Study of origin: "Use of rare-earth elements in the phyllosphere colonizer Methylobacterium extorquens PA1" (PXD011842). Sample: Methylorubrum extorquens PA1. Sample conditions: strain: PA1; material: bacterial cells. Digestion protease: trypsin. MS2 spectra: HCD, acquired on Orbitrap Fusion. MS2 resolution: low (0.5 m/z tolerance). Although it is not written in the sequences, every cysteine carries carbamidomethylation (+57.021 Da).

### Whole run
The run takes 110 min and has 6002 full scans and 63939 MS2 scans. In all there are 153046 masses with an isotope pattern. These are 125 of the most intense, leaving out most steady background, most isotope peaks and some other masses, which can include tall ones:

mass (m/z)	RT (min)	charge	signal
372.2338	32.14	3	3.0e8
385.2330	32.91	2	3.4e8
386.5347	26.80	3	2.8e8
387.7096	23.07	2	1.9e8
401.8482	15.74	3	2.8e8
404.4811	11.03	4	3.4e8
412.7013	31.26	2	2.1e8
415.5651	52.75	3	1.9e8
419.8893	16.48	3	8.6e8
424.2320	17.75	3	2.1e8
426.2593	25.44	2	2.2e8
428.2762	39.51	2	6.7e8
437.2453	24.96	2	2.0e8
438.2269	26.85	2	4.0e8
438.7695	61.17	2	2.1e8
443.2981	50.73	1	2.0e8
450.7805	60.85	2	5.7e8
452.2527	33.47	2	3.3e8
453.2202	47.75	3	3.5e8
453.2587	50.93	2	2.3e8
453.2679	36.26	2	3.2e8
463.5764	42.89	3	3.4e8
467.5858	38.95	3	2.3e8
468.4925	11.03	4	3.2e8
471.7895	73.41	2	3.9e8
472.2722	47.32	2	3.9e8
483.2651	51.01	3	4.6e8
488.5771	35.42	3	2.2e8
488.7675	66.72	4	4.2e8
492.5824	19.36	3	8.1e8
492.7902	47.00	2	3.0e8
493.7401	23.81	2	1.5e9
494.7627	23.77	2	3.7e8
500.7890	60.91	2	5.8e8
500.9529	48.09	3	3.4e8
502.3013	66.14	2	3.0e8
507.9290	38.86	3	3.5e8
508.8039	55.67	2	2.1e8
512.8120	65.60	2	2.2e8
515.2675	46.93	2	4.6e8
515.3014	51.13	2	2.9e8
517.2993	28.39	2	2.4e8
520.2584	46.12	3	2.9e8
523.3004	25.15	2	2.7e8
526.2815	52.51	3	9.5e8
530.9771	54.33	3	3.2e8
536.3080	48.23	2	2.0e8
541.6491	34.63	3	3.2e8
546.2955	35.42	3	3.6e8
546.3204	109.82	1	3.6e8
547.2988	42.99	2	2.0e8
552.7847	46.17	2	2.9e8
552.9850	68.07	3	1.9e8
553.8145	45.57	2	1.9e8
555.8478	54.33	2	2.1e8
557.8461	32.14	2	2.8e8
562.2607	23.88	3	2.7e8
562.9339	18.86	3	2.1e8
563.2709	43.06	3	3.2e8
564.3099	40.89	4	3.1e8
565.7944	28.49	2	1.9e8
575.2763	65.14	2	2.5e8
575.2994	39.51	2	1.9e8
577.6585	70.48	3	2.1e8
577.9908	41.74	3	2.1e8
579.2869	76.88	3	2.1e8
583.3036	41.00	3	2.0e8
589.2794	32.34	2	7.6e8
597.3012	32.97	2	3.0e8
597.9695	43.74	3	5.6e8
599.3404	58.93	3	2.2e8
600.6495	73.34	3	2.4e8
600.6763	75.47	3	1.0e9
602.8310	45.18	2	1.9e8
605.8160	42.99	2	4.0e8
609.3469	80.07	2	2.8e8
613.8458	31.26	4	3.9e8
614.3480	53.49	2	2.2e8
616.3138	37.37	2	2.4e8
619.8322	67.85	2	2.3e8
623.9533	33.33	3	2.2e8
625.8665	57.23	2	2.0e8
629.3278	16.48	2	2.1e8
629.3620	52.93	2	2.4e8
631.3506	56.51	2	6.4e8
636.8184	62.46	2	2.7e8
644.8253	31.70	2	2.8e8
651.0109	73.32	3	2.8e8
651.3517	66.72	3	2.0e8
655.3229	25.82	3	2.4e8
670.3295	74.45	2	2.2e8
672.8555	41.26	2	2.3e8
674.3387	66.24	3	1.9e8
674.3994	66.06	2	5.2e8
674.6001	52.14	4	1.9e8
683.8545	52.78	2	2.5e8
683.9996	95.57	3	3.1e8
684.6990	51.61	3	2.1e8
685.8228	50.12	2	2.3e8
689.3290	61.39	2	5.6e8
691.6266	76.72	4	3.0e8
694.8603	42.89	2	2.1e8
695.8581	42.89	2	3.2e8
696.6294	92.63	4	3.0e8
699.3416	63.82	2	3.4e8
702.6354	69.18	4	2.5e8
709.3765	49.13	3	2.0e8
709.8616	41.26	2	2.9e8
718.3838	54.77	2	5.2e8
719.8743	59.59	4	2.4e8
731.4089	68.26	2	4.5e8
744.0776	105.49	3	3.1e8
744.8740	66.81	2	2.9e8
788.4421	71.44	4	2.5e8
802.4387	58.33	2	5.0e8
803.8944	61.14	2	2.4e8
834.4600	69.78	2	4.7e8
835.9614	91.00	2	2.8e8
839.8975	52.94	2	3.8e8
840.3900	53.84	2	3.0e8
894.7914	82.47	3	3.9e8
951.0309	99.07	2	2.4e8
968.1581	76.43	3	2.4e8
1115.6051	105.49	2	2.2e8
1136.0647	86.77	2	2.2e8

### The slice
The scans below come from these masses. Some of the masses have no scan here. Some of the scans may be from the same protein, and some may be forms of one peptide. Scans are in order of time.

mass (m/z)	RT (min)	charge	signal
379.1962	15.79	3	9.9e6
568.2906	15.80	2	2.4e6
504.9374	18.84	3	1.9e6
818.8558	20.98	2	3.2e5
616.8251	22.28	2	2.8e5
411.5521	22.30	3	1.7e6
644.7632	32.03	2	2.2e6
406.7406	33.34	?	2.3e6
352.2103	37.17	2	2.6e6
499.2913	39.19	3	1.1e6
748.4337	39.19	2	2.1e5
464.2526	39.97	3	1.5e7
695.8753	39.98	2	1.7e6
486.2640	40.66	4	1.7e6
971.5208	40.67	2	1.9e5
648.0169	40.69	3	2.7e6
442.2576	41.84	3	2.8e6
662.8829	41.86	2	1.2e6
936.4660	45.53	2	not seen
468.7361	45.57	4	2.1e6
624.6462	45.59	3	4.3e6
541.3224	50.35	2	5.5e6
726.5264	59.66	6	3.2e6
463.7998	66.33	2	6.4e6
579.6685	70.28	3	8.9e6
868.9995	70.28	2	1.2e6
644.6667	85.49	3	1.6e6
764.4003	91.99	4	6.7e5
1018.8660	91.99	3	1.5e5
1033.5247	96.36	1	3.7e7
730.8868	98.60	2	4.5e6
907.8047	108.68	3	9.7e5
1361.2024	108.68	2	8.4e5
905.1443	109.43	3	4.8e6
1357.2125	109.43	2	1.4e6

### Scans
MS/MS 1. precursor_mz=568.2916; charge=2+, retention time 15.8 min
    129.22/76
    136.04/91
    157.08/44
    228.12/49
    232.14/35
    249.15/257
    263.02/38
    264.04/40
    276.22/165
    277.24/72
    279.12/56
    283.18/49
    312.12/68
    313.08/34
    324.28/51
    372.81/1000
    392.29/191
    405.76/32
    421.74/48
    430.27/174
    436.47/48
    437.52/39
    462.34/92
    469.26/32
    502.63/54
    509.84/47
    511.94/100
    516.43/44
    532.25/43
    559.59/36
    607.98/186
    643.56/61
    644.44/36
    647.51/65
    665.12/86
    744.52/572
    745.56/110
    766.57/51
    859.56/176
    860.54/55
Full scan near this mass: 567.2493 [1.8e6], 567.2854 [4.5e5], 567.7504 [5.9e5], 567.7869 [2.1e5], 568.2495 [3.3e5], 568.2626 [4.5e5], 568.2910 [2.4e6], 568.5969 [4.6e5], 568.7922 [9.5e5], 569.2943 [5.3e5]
Fragment annotation: 276.22 y2+ +TR, 462.34 y4+ +GE, 647.51 y6+ +GK, 324.28 y6++, 744.52 y7+ +P, 372.81 y7++, 859.56 y8+ +D, 430.27 y8++, 511.94 y9++ +Y, 277.24 b2+ +LY, 392.29 b3+ +D, 860.54 b8+, 249.15 a2+, 136.04 imm. Y, 745.56 y7+ isotope
What it could be:
- LYDPGKGETR [99%]
Source protein: Aspartyl/glutamyl-tRNA(Asn/Gln) amidotransferase subunit B (gatB, A9VWZ8, Methylorubrum extorquens)

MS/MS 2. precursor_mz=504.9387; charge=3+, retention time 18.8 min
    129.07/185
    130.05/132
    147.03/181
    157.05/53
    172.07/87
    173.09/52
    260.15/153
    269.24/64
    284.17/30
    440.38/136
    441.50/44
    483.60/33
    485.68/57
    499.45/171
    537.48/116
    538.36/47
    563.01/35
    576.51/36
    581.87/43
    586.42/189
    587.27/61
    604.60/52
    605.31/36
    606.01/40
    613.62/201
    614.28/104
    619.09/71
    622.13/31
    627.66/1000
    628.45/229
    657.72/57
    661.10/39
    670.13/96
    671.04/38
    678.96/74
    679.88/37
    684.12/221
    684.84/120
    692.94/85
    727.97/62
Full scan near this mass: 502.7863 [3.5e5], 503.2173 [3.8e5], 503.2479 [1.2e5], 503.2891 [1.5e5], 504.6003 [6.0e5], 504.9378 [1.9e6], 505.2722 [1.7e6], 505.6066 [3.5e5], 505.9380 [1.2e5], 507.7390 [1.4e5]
Fragment annotation: 147.03 y1+ +K, 260.15 y2+ +I, 678.96 y12++, 440.38 b4+, 269.24 b5++ +P, 563.01 b10++, 627.66 b11++ +E, 684.12 b12++ +I, 670.13 y12-H2O++, 129.07 a1+ or y1-H2O+, 537.48 y9++ or b5+, 441.50 b4+ isotope
What it could be:
- RPGEPLGTRCEIK [99%]
Source protein: Aspartyl/glutamyl-tRNA(Asn/Gln) amidotransferase subunit B (gatB, A9VWZ8, Methylorubrum extorquens)

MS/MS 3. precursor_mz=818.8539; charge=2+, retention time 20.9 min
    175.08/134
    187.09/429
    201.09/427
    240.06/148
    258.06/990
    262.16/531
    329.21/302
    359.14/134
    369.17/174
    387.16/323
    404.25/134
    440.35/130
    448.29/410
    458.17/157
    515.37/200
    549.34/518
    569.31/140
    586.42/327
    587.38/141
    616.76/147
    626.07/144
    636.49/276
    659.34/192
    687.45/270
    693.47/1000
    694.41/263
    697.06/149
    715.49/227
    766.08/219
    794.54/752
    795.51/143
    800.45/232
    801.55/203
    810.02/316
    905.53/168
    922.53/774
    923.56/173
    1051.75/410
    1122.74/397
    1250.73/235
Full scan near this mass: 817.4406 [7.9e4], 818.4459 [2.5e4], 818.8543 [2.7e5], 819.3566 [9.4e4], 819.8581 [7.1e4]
Fragment annotation: 175.08 y1+ +R, 262.16 y2+ +S, 448.29 y4+ +GE, 549.34 y5+ +T, 636.49 y6+ +S, 693.47 y7+ +G, 794.54 y8+ +T, 922.53 y9+ +Q, 1051.75 y10+ +E, 1122.74 y11+ +A, 1250.73 y12+ +Q, 626.07 y12++, 187.09 b2+ +DA, 258.06 b3+ +A, 387.16 b4+ +E, 515.37 b5+ +Q, 586.42 b6+ +A, 715.49 b7+ +E, 905.53 y9-NH3+, 240.06 b3-H2O+, 369.17 b4-H2O+, 569.31 b6-NH3+, 359.14 a4+, 687.45 a7+, 810.02 parent-H2O++, 587.38 b6+ isotope, 694.41 y7+ isotope, 795.51 y8+ isotope, 923.56 y9+ isotope
What it could be:
- DAAEQAEQTGSTGESR [99%]
Source protein: DUF2865 domain-containing protein (KEC54_27105, A0AAX3WGM4, Methylorubrum extorquens)

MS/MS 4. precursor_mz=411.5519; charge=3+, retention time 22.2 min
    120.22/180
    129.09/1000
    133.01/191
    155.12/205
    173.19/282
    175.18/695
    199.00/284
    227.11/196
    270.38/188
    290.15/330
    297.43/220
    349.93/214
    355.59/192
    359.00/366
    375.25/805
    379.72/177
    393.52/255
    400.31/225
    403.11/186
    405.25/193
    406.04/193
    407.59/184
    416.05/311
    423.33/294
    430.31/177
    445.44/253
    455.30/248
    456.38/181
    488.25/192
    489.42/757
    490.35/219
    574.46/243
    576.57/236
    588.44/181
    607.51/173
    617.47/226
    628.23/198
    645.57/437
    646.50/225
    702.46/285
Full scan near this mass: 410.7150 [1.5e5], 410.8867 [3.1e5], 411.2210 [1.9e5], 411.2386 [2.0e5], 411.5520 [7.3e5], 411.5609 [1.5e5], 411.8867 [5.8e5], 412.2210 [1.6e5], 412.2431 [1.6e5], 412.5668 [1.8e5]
Fragment annotation: 175.18 y1+ +R, 375.25 y3+ +SI, 489.42 y4+ +N, 588.44 y5+ +V, 702.46 y6+ +N, 416.05 y7++ +K, 290.15 b2+ +CE, 133.01 a1+, 490.35 y4+ isotope
What it could be:
- CEIKNVNSIR [99%]
Source protein: Aspartyl/glutamyl-tRNA(Asn/Gln) amidotransferase subunit B (gatB, A9VWZ8, Methylorubrum extorquens)

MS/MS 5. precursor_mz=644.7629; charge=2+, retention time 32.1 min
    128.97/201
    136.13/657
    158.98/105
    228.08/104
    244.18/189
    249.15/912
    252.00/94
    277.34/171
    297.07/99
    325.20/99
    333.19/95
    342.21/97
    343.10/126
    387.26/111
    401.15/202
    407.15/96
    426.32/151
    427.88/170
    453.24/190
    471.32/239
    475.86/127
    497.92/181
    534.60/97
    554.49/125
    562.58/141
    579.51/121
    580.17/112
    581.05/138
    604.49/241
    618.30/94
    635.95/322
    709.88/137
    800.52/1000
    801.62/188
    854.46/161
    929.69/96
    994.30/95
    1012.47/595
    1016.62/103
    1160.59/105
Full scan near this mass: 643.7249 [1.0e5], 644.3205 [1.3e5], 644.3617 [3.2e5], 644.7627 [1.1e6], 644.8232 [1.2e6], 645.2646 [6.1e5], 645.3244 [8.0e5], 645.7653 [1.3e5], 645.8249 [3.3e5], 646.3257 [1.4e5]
Fragment annotation: 407.15 y3+ +MEK, 579.51 y5+ +GD, 854.46 y7+ +CD, 427.88 y7++, 1012.47 y9+ +GT, 277.34 b2+ +YL, 249.15 a2+, 635.95 parent-H2O++
What it could be:
- YLGTCDGDMEK [90%]
Source protein: Aspartyl/glutamyl-tRNA(Asn/Gln) amidotransferase subunit B (gatB, A9VWZ8, Methylorubrum extorquens)

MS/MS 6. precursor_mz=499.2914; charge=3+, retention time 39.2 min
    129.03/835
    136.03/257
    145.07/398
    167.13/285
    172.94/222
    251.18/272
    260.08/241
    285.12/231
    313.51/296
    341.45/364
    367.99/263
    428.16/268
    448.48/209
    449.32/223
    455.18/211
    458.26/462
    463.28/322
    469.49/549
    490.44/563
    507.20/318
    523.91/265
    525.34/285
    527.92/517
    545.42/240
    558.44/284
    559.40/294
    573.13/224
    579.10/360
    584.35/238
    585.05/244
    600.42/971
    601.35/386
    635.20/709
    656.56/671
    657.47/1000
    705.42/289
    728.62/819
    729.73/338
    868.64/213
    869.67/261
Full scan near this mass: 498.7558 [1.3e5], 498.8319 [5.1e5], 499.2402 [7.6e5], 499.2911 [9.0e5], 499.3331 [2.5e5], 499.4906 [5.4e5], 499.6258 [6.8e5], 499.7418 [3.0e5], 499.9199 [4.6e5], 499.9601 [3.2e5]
Fragment annotation: 260.08 y2+ +LK, 558.44 y5+ +NAL, 657.47 y6+ +V, 728.62 y7+ +A, 600.42 b7+, 145.07 a2+, 601.35 b7+ isotope, 729.73 y7+ isotope
What it could be:
- ATGGKANPAAVNALLK [90%]
Source protein: Aspartyl/glutamyl-tRNA(Asn/Gln) amidotransferase subunit B (gatB, A9VWZ8, Methylorubrum extorquens)

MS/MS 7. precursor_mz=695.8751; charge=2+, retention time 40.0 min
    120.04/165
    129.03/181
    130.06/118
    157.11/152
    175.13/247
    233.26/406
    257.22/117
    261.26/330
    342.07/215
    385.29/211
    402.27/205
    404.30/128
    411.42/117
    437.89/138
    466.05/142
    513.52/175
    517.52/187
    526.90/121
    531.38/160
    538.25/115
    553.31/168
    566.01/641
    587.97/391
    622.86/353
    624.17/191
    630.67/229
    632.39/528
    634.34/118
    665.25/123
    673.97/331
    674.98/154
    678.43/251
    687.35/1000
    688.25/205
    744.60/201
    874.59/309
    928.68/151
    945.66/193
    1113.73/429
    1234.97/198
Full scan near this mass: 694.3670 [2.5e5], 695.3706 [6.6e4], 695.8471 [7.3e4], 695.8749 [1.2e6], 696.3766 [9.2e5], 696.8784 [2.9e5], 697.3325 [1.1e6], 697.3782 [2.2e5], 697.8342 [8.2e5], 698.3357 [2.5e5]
Fragment annotation: 175.13 y1+ +R, 402.27 y3+ +AR, 531.38 y4+ +E, 632.39 y5+ +T, 874.59 y7+ +IE, 437.89 y7++, 945.66 y8+ +A, 566.01 y10++ +GQ, 261.26 b2+ +FI, 517.52 b5+ +GQA, 630.67 b6+ +I, 157.11 y1-H2O+, 385.29 y3-NH3+, 513.52 y4-H2O+, 233.26 a2+, 687.35 parent-H2O++
What it could be:
- FIGQAIETEARR [99%]
Source protein: Aspartyl/glutamyl-tRNA(Asn/Gln) amidotransferase subunit B (gatB, A9VWZ8, Methylorubrum extorquens)

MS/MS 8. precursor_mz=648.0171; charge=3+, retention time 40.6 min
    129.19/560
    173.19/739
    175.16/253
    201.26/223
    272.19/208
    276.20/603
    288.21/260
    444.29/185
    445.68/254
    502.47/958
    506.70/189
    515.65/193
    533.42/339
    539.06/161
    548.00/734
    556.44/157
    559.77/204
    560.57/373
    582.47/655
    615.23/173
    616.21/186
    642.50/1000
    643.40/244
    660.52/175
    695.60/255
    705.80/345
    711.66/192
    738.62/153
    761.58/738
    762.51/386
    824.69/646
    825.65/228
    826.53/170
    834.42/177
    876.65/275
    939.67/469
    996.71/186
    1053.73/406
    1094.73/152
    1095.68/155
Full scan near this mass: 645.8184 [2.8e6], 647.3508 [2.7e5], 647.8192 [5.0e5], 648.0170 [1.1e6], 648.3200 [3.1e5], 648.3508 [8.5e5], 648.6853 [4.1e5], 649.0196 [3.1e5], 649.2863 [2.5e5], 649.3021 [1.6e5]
Fragment annotation: 175.16 y1+ +R, 276.20 y2+ +T, 533.42 y4+ +QE, 761.58 y6+ +ID, 502.47 y9++ +GGK, 559.77 y10++ +D, 582.47 b5+, 695.60 b6+ +L, 824.69 b7+ +E, 939.67 b8+ +D, 996.71 b9+ +G, 1053.73 b10+ +G, 705.80 b13++ +KID, 834.42 b15++ +QE, 556.44 b15+++, 129.19 a1+, 642.50 parent-H2O+++, 762.51 y6+ isotope, 825.65 b7+ isotope
What it could be:
- RQIAILEDGGKIDQETR [99%]
Source protein: Aspartyl/glutamyl-tRNA(Asn/Gln) amidotransferase subunit B (gatB, A9VWZ8, Methylorubrum extorquens)

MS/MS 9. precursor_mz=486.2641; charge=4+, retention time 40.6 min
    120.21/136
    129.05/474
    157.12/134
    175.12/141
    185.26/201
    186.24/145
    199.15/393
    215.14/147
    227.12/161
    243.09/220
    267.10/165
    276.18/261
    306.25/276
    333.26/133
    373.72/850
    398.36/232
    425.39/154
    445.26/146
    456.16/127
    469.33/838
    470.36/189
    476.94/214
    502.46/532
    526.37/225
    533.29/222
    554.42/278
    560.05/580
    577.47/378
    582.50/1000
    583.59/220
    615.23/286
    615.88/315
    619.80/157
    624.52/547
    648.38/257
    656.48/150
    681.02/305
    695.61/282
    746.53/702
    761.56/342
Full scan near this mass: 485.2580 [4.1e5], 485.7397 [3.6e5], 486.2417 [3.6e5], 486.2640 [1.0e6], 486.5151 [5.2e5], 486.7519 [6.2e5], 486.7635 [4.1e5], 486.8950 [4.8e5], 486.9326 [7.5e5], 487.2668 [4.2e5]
Same neutral mass as scan 8, in a different charge state and at about the same time. Shared peaks include scan 8's b5+, b6+, y1+, y2+, y4+, y6+, y9++ and y10++.
Fragment annotation: 175.12 y1+ +R, 276.18 y2+ +T, 533.29 y4+ +QE, 648.38 y5+ +D, 761.56 y6+ +I, 502.46 y9++ +GGK, 560.05 y10++ +D, 373.72 y10+++, 624.52 y11++ +E, 681.02 y12++ +L, 398.36 b3+ +RQI, 469.33 b4+ +A, 582.50 b5+ +I, 695.61 b6+ +L, 157.12 y1-H2O+, 129.05 a1+, 554.42 a5+, 267.10 b2-H2O+ or y4++, 583.59 b5+ isotope
What it could be:
- RQIAILEDGGKIDQETR [99%]
Source protein: Aspartyl/glutamyl-tRNA(Asn/Gln) amidotransferase subunit B (gatB, A9VWZ8, Methylorubrum extorquens)

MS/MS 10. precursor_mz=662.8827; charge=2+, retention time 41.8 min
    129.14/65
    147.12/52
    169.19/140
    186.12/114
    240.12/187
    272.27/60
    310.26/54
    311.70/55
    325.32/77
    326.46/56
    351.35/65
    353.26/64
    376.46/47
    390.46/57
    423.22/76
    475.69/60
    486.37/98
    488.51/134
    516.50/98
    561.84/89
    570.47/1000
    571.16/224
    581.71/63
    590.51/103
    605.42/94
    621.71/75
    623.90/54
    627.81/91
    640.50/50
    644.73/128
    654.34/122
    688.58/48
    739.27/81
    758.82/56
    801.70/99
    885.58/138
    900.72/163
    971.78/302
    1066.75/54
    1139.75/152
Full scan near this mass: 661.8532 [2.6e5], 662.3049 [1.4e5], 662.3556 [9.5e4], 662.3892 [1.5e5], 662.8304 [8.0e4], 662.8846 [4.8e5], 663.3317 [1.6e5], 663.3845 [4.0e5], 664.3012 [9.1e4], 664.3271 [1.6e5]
Fragment annotation: 147.12 y1+ +K, 390.46 y3+ +KD, 801.70 y7+, 900.72 y8+ +V, 971.78 y9+ +A, 1139.75 y11+ +PA, 570.47 y11++, 627.81 y12++ +N, 186.12 b2+ +AN, 129.14 y1-H2O+, 169.19 b2-NH3+, 486.37 y4-NH3+ or y9++, 654.34 parent-H2O++
What it could be:
- ANPAAVNALLKDK [99%]
Source protein: Aspartyl/glutamyl-tRNA(Asn/Gln) amidotransferase subunit B (gatB, A9VWZ8, Methylorubrum extorquens)

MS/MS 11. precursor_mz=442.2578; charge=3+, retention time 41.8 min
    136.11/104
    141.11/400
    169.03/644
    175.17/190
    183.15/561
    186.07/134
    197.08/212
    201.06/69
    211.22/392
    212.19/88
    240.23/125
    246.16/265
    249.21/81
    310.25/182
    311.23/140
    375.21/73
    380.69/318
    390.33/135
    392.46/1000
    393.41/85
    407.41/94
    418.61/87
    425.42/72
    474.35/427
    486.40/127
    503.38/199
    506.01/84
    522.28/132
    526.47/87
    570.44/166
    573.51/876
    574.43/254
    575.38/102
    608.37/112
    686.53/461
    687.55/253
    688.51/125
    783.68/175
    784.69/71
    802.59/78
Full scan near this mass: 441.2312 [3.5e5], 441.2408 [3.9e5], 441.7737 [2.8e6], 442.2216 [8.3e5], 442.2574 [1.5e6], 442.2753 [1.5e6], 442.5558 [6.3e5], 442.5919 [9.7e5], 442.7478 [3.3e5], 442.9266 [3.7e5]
Same neutral mass as scan 10, in a different charge state and at about the same time. Shared peaks include scan 10's b2+, y3+ and y11++.
Fragment annotation: 390.33 y3+ +KDK, 503.38 y4+ +L, 522.28 y10++, 570.44 y11++ +P, 380.69 y11+++, 186.07 b2+ +AN, 425.42 b5+ +PAA, 392.46 y7-H2O++, 407.41 b5-H2O+, 486.40 y9++ or y4-NH3+
What it could be:
- ANPAAVNALLKDK [99%]
Source protein: Aspartyl/glutamyl-tRNA(Asn/Gln) amidotransferase subunit B (gatB, A9VWZ8, Methylorubrum extorquens)

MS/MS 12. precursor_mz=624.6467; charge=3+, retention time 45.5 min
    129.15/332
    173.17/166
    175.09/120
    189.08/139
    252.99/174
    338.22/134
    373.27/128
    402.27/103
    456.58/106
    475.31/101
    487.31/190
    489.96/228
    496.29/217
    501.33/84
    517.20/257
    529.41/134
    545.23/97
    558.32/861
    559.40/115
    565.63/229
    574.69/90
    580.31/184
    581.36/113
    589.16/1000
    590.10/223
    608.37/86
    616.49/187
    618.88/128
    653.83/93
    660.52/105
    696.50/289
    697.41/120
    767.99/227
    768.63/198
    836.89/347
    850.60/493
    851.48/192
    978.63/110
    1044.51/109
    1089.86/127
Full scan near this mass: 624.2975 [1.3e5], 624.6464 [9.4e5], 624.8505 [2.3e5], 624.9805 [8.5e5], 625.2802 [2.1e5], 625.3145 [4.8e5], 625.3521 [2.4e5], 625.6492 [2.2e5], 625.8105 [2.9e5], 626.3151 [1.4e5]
Fragment annotation: 175.09 y1+ +R, 402.27 y3+ +LN, 517.20 y4+ +D, 616.49 y5+ +V, 850.60 y7+ +SF, 978.63 y8+ +K, 489.96 y8++, 589.16 y10++ +PT, 767.99 y13++ +DQD, 836.89 y14++ +H, 558.32 y14+++, 338.22 b3+ +SLH, 696.50 b6+ +DQD, 173.17 a2+, 618.88 parent-H2O+++, 697.41 b6+ isotope, 851.48 y7+ isotope
What it could be:
- SLHDQDPTKSFVDLNR [99%]
Source protein: Aspartyl/glutamyl-tRNA(Asn/Gln) amidotransferase subunit B (gatB, A9VWZ8, Methylorubrum extorquens)

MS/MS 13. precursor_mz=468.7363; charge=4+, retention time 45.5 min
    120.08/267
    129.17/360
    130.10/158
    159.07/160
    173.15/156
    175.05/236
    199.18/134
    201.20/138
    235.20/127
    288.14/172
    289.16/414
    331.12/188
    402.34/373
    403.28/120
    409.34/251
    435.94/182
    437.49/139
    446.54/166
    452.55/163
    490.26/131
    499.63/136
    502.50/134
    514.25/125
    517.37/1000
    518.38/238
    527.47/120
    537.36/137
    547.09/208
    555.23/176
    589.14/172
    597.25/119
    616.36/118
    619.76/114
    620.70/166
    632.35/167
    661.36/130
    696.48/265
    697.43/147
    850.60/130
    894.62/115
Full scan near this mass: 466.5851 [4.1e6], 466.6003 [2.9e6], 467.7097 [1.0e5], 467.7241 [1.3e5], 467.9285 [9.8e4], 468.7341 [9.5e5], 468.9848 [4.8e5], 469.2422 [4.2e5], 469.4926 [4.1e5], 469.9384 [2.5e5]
The same neutral mass as scan 12, in a different charge state and at about the same time. Recurring here: that scan's b6+, y1+, y3+, y4+, y5+, y7+, y8++ and y10++.
Fragment annotation: 175.05 y1+ +R, 289.16 y2+ +N, 402.34 y3+ +L, 517.37 y4+ +D, 616.36 y5+ +V, 850.60 y7+ +SF, 490.26 y8++ +K, 589.14 y10++ +PT, 201.20 b2+ +SL, 696.48 b6+, 894.62 b8+ +PT, 555.23 b10++ +KS, 173.15 a2+, 120.08 imm. F, 403.28 y3+ isotope, 518.38 y4+ isotope, 697.43 b6+ isotope
What it could be:
- SLHDQDPTKSFVDLNR [99%]
Source protein: Aspartyl/glutamyl-tRNA(Asn/Gln) amidotransferase subunit B (gatB, A9VWZ8, Methylorubrum extorquens)

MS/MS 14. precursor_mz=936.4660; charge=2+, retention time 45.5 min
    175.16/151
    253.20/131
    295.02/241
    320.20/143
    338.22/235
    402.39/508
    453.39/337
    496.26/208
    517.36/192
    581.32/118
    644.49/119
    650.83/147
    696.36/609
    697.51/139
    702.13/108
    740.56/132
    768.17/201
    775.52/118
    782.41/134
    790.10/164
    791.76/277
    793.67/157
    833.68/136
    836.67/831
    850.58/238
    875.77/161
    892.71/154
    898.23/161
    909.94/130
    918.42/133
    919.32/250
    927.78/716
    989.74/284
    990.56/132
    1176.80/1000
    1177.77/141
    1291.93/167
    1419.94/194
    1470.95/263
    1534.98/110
The same neutral mass as scan 12, in a different charge state and at about the same time. The peaks in common include scan 12's b3+, b6+, y1+, y3+, y4+, y7+, y13++ and y14++.
Fragment annotation: 175.16 y1+ +R, 402.39 y3+ +LN, 517.36 y4+ +D, 850.58 y7+ +SFV, 1176.80 y10+ +PTK, 1291.93 y11+ +D, 1419.94 y12+ +Q, 1534.98 y13+ +D, 768.17 y13++, 836.67 y14++ +H, 338.22 b3+ +SLH, 453.39 b4+ +D, 581.32 b5+ +Q, 696.36 b6+ +D, 793.67 b7+ +P, 1470.95 b13+, 833.68 y7-NH3+, 320.20 b3-H2O+, 775.52 b7-H2O+, 927.78 parent-H2O++, 697.51 b6+ isotope, 1177.77 y10+ isotope
What it could be:
- SLHDQDPTKSFVDLNR [99%]
Source protein: Aspartyl/glutamyl-tRNA(Asn/Gln) amidotransferase subunit B (gatB, A9VWZ8, Methylorubrum extorquens)

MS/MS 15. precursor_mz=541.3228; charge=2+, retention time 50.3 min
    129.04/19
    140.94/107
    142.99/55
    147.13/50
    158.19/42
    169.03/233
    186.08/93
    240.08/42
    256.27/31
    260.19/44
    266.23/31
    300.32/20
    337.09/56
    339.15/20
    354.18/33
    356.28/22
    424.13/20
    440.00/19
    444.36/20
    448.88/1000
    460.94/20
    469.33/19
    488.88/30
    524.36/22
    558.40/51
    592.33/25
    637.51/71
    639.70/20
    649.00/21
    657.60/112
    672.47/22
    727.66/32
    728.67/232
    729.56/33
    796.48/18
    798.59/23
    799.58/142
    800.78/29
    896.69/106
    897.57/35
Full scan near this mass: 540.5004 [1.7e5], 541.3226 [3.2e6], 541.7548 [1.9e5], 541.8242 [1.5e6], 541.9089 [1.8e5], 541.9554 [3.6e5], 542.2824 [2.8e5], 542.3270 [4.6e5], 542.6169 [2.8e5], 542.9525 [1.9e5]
Relative to scan 10, this peptide measures about 243.12 Da lighter. The peaks in common include that scan's b2+ and y1+. Shifted by that mass, divided by the ion's charge: that scan's y7+ to 558.40 (y5+ here), y8+ to 657.60 (y6+ here), y9+ to 728.67 (y7+ here), y11+ to 896.69 (y9+ here), y11++ to 448.88 (y9++ here).
Fragment annotation: 147.13 y1+ +K, 260.19 y2+ +L, 444.36 y4+ +AL, 558.40 y5+ +N, 657.60 y6+ +V, 728.67 y7+ +A, 799.58 y8+ +A, 896.69 y9+ +P, 448.88 y9++, 186.08 b2+ +AN, 354.18 b4+ +PA, 524.36 b6+ +AV, 356.28 y3-NH3+, 169.03 b2-NH3+, 266.23 b3-NH3+, 337.09 b4-NH3+, 158.19 a2+, 729.56 y7+ isotope, 897.57 y9+ isotope
What it could be:
- ANPAAVNALLK [99%]
Source protein: Aspartyl/glutamyl-tRNA(Asn/Gln) amidotransferase subunit B (gatB, A9VWZ8, Methylorubrum extorquens)

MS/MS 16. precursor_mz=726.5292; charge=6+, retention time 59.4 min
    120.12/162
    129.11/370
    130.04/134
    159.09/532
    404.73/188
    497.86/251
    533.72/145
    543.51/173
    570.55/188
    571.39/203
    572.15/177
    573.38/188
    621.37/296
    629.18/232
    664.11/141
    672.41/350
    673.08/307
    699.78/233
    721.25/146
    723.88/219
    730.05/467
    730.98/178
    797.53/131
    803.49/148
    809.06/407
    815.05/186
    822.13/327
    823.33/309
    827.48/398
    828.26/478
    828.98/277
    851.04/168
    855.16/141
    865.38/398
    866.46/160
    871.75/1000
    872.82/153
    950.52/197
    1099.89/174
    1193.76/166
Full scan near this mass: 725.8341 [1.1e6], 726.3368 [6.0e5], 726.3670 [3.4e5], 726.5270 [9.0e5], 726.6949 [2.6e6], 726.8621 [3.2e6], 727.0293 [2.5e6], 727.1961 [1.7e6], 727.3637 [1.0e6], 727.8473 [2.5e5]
Fragment annotation: no assignments
What it could be: no confident match

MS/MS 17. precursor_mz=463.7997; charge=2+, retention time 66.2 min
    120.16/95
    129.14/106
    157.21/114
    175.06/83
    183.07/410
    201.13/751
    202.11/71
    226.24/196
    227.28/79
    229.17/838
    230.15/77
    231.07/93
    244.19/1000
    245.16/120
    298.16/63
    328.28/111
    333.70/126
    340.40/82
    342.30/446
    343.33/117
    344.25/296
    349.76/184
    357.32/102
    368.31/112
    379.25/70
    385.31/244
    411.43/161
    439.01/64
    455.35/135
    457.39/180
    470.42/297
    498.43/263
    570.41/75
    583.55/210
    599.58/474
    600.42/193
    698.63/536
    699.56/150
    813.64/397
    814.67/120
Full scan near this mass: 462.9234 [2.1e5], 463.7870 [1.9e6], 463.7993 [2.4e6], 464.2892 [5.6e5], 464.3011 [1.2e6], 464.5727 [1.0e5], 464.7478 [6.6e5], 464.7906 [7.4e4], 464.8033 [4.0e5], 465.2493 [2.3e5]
Fragment annotation: 175.06 y1+ +R, 570.41 y5+, 813.64 y7+ +SR, 201.13 b2+ +LS, 357.32 b3+ +R, 157.21 y1-H2O+, 385.31 y3-NH3+, 183.07 b2-H2O+, 340.40 b3-NH3+, 814.67 y7+ isotope
What it could be:
- LSRAPKVR [40%]
- something else [60%]
Source protein: DUF2865 domain-containing protein (KEC54_27105, A0AAX3WGM4, Methylorubrum extorquens), if the peptide is right

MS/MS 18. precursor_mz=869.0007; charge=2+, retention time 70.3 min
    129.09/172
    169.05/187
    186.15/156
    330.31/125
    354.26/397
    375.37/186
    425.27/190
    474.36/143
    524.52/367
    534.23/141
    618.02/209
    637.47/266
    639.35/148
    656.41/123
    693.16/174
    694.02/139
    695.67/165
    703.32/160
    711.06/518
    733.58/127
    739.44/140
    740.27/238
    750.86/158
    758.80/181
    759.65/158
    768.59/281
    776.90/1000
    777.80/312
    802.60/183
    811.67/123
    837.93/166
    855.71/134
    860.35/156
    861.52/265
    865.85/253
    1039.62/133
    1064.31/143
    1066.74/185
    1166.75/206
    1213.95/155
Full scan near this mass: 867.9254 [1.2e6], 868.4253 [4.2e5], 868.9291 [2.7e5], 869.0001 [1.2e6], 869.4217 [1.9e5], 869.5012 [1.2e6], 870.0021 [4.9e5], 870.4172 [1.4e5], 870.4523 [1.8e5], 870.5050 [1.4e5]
Relative to scan 11, this peptide measures about 412.24 Da heavier. Shared peaks include scan 11's b2+ and b5+. Moved by the same mass, divided by the ion's charge: that scan's y3+ to 802.60 (y7+ here), y11++ to 776.90 (y15++ here).
Fragment annotation: 802.60 y7+, 1213.95 y11+, 776.90 y15++, 186.15 b2+ +AN, 354.26 b4+ +PA, 425.27 b5+ +A, 524.52 b6+ +V, 656.41 y6-H2O+, 169.05 b2-NH3+, 860.35 parent-H2O++
What it could be:
- ANPAAVNALLKDKLGIE [90%]
Source protein: Aspartyl/glutamyl-tRNA(Asn/Gln) amidotransferase subunit B (gatB, A9VWZ8, Methylorubrum extorquens)

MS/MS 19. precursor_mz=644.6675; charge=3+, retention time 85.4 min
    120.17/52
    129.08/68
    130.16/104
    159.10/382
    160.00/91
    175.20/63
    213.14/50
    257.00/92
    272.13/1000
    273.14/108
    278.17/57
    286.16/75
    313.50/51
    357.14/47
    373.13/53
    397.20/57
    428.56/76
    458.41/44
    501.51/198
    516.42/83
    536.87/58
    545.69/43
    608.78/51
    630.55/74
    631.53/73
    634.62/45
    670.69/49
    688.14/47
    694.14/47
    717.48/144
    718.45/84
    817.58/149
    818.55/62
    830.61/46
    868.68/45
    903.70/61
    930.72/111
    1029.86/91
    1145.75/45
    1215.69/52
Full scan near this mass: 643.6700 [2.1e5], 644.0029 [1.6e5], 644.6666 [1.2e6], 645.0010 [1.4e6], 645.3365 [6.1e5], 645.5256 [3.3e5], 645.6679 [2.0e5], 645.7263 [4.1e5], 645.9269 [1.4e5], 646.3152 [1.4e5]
Fragment annotation: 175.20 y1+ +R, 272.13 y2+ +P, 501.51 y5+ +GGD, 630.55 y6+ +E, 717.48 y7+ +S, 903.70 y8+ +W, 313.50 b3+ +IAK, 428.56 b4+ +D, 817.58 b7+ +LFE, 930.72 b8+ +I, 1029.86 b9+ +V, 1215.69 b10+ +W, 608.78 b10++, 670.69 b6-H2O+, 120.17 imm. F, 159.10 imm. W, 718.45 y7+ isotope, 818.55 b7+ isotope
What it could be:
- IAKDLFEIVWSEGGDPR [99%]
Source protein: Aspartyl/glutamyl-tRNA(Asn/Gln) amidotransferase subunit B (gatB, A9VWZ8, Methylorubrum extorquens)

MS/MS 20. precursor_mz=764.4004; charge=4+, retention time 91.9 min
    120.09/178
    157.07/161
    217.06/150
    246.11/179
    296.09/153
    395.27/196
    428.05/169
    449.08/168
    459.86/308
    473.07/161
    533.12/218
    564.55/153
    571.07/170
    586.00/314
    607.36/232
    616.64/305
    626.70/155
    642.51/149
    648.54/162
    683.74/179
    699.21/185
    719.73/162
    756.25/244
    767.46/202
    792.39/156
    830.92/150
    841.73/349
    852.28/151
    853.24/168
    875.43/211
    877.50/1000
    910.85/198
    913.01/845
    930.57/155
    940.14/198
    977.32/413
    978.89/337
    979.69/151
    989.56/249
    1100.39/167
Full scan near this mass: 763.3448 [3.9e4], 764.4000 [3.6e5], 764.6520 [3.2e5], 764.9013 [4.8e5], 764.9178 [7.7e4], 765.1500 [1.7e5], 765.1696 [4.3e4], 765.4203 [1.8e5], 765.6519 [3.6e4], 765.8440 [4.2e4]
Fragment annotation: 586.00 y11++, 642.51 y12++ +I, 699.21 y13++ +I, 792.39 y15++ +DA, 841.73 y16++ +V, 977.32 y19++ +EAA, 459.86 b9++, 989.56 b10+ +A, 616.64 b12++ +IE, 978.89 b20++
What it could be:
- GMKQVTDTGAIEAAVDAIIAANPDKVEQAK [90%]
Source protein: Aspartyl/glutamyl-tRNA(Asn/Gln) amidotransferase subunit B (gatB, A9VWZ8, Methylorubrum extorquens)

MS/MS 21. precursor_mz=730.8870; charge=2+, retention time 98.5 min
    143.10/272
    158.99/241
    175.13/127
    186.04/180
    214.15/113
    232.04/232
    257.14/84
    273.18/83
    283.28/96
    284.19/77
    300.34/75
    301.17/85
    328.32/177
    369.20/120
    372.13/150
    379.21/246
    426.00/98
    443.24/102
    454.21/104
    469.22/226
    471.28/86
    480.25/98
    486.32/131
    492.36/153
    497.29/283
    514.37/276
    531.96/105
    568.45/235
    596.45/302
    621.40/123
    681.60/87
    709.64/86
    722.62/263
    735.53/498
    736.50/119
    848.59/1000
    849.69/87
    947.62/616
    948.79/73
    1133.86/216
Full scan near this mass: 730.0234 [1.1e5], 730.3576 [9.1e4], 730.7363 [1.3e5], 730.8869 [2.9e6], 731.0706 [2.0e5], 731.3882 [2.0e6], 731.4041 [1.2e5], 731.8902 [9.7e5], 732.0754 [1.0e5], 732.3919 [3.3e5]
Fragment annotation: 175.13 y1+ +R, 232.04 y2+ +G, 379.21 y3+ +F, 492.36 y4+ +L, 621.40 y5+ +E, 735.53 y6+ +N, 848.59 y7+ +I, 947.62 y8+ +V, 1133.86 y9+ +W, 143.10 b2+ +AA, 214.15 b3+ +A, 328.32 b4+ +N, 514.37 b5+ +W, 497.29 b5-NH3+, 596.45 b6-NH3+, 186.04 a3+, 300.34 a4+, 486.32 a5+, 158.99 imm. W, 736.50 y6+ isotope, 849.69 y7+ isotope, 948.79 y8+ isotope
What it could be:
- AAANWVINELFGR [99%]
Source protein: Aspartyl/glutamyl-tRNA(Asn/Gln) amidotransferase subunit B (gatB, A9VWZ8, Methylorubrum extorquens)

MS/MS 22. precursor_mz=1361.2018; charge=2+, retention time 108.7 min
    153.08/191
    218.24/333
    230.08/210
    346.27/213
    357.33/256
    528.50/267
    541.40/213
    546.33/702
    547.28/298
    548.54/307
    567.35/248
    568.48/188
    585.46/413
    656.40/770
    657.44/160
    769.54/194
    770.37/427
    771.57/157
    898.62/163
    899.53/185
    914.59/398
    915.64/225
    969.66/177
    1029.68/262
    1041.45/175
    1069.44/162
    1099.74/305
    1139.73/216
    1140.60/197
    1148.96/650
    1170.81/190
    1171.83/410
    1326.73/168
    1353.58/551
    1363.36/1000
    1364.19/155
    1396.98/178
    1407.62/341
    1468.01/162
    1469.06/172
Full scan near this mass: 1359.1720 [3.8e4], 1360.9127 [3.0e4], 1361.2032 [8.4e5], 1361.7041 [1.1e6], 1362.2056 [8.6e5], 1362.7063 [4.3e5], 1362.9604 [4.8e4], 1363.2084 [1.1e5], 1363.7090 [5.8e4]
Fragment annotation: 218.24 y2+ +AK, 346.27 y3+ +Q, 914.59 y8+, 1099.74 y10+ +AN, 1170.81 y11+ +A, 1396.98 y13+ +II, 1468.01 y14+ +A, 1069.44 y21++, 528.50 b5+, 585.46 b6+ +G, 656.40 b7+ +A, 769.54 b8+ +I, 898.62 b9+ +E, 969.66 b10+ +A, 1139.73 b12+ +AV, 567.35 b6-H2O+, 657.44 b7+ isotope, 915.64 y8+ isotope, 1140.60 b12+ isotope, 1469.06 y14+ isotope
What it could be:
- (-17.03)-QVTDTGAIEAAVDAIIAANPDKVEQAK [99%]
Source protein: Aspartyl/glutamyl-tRNA(Asn/Gln) amidotransferase subunit B (gatB, A9VWZ8, Methylorubrum extorquens)

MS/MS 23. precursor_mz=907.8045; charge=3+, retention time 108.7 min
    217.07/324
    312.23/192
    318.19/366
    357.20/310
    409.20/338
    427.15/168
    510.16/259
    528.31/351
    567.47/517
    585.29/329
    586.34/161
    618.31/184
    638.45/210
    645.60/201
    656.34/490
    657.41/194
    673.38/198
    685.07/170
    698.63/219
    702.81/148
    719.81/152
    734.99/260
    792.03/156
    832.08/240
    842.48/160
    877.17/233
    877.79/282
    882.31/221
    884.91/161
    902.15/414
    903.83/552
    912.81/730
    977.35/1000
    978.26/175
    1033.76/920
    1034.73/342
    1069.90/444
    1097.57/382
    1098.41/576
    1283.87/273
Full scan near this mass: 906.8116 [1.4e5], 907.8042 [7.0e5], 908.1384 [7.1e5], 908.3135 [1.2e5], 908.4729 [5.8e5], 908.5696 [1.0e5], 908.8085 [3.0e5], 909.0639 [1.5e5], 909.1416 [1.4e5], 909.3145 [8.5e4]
Same neutral mass as scan 22, at another charge and at about the same time. Shared peaks include that scan's b5+, b6+ and b7+.
Fragment annotation: 1283.87 y12+, 792.03 y15++ +DAI, 877.17 y17++ +AV, 912.81 y18++ +A, 977.35 y19++ +E, 1033.76 y20++ +I, 1097.57 y22++ +GA, 312.23 b3+ +(-17.03)-QVT, 427.15 b4+ +D, 528.31 b5+ +T, 585.29 b6+ +G, 656.34 b7+ +A, 719.81 b15++, 510.16 b5-H2O+, 638.45 b7-H2O+, 409.20 b4-H2O+ or y7++, 902.15 parent-H2O+++, 586.34 b6+ isotope, 657.41 b7+ isotope
What it could be:
- (-17.03)-QVTDTGAIEAAVDAIIAANPDKVEQAK [99%]
Source protein: Aspartyl/glutamyl-tRNA(Asn/Gln) amidotransferase subunit B (gatB, A9VWZ8, Methylorubrum extorquens)

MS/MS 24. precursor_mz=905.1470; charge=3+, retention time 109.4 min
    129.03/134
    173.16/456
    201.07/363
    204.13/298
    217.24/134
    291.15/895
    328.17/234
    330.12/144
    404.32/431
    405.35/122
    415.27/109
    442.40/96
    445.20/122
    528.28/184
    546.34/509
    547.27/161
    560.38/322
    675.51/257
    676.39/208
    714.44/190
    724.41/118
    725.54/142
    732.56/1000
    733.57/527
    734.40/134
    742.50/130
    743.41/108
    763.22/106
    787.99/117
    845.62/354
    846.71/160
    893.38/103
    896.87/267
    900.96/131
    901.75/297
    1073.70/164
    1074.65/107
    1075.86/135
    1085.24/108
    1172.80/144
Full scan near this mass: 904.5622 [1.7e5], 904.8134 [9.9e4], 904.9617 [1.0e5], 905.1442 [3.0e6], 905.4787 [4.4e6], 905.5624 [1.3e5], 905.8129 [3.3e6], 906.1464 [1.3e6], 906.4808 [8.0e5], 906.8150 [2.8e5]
Fragment annotation: 204.13 y2+ +GK, 291.15 y3+ +S, 404.32 y4+ +I, 560.38 y6+ +GV, 675.51 y7+ +D, 732.56 y8+ +G, 845.62 y9+ +I, 1073.70 y11+ +DL, 1172.80 y12+ +V, 201.07 b2+ +SI, 330.12 b3+ +E, 445.20 b4+ +D, 546.34 b5+ +T, 742.50 b7+ +PV, 1075.86 y22-H2O++, 528.28 b5-H2O+, 724.41 b7-H2O+, 173.16 a2+, 714.44 y8-H2O+ or a7+, 405.35 y4+ isotope, 547.27 b5+ isotope, 733.57 y8+ isotope, 846.71 y9+ isotope, 1074.65 y11+ isotope
What it could be:
- SIEDTPVSAEQLGTIVDLIGDGVISGK [99%]
Source protein: Aspartyl/glutamyl-tRNA(Asn/Gln) amidotransferase subunit B (gatB, A9VWZ8, Methylorubrum extorquens)

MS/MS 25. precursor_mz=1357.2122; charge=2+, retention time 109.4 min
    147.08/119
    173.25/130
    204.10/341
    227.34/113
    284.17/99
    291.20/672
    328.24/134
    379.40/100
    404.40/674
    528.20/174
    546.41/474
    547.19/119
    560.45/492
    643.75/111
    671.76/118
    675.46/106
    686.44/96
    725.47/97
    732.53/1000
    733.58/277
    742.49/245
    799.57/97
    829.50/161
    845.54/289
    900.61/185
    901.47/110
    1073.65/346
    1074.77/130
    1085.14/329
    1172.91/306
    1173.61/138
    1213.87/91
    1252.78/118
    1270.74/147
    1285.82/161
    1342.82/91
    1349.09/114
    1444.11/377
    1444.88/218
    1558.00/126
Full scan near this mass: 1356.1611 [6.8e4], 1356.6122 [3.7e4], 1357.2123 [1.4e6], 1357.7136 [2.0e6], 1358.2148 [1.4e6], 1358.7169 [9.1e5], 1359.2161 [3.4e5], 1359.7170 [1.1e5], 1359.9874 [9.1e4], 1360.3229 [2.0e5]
The same neutral mass as scan 24, in a different charge state and at about the same time. Recurring here: scan 24's y3+, y4+, y6+, y7+, y8+, y9+, y11+ and y12+.
Fragment annotation: 147.08 y1+ +K, 204.10 y2+ +G, 291.20 y3+ +S, 404.40 y4+ +I, 560.45 y6+ +GV, 675.46 y7+ +D, 732.53 y8+ +G, 845.54 y9+ +I, 1073.65 y11+ +DL, 1172.91 y12+ +V, 1285.82 y13+ +I, 643.75 y13++, 1444.11 y15+ +GT, 546.41 b5+, 742.49 b7+ +PV, 829.50 b8+ +S, 900.61 b9+ +A, 1270.74 b12+ +EQL, 528.20 b5-H2O+, 725.47 b7-NH3+, 1252.78 b12-H2O+, 173.25 a2+, 1349.09 parent-NH3++, 733.58 y8+ isotope, 901.47 b9+ isotope, 1074.77 y11+ isotope
What it could be:
- SIEDTPVSAEQLGTIVDLIGDGVISGK [99%]
Source protein: Aspartyl/glutamyl-tRNA(Asn/Gln) amidotransferase subunit B (gatB, A9VWZ8, Methylorubrum extorquens)

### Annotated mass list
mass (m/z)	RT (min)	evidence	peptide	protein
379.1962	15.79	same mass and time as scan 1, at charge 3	LYDPGKGETR	gatB
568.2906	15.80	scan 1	LYDPGKGETR	gatB
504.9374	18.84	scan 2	RPGEPLGTRCEIK	gatB
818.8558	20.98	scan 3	DAAEQAEQTGSTGESR	DUF2865 domain-containing protein (A0AAX3WGM4)
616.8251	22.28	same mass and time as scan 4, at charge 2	CEIKNVNSIR	gatB
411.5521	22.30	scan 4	CEIKNVNSIR	gatB
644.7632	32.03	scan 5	YLGTCDGDMEK	gatB
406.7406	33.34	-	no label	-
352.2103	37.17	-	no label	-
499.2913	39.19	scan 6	ATGGKANPAAVNALLK	gatB
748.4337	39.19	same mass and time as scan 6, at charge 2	ATGGKANPAAVNALLK	gatB
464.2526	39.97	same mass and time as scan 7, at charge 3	FIGQAIETEARR	gatB
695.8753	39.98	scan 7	FIGQAIETEARR	gatB
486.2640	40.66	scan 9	RQIAILEDGGKIDQETR	gatB
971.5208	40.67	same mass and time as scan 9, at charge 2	RQIAILEDGGKIDQETR	gatB
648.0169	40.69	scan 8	RQIAILEDGGKIDQETR	gatB
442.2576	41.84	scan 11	ANPAAVNALLKDK	gatB
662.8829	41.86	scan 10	ANPAAVNALLKDK	gatB
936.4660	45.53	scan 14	SLHDQDPTKSFVDLNR	gatB
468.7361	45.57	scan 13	SLHDQDPTKSFVDLNR	gatB
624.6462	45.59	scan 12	SLHDQDPTKSFVDLNR	gatB
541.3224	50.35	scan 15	ANPAAVNALLK	gatB
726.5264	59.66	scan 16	no label	-
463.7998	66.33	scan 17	LSRAPKVR (only a guess)	DUF2865 domain-containing protein (A0AAX3WGM4), if the peptide is right
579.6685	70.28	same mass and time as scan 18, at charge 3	ANPAAVNALLKDKLGIE	gatB
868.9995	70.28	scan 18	ANPAAVNALLKDKLGIE	gatB
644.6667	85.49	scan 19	IAKDLFEIVWSEGGDPR	gatB
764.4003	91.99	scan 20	GMKQVTDTGAIEAAVDAIIAANPDKVEQAK	gatB
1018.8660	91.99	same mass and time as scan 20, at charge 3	GMKQVTDTGAIEAAVDAIIAANPDKVEQAK	gatB
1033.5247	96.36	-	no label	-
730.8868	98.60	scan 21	AAANWVINELFGR	gatB
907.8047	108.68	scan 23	(-17.03)-QVTDTGAIEAAVDAIIAANPDKVEQAK	gatB
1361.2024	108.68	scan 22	(-17.03)-QVTDTGAIEAAVDAIIAANPDKVEQAK	gatB
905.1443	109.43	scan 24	SIEDTPVSAEQLGTIVDLIGDGVISGK	gatB
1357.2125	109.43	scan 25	SIEDTPVSAEQLGTIVDLIGDGVISGK	gatB

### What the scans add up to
- Scans 1, 2, 4, 5, 6, 7, 8, 9, 10, 11, 12, 13, 14, 15, 18, 19, 20, 21, 22, 23, 24 and 25: 16 peptides of Aspartyl/glutamyl-tRNA(Asn/Gln) amidotransferase subunit B (gatB, A9VWZ8, Methylorubrum extorquens). These scans cover residues 146-161, 194-204, 217-273, 355-367, 374-417, 424-453 and 469-490 of its 490 residues.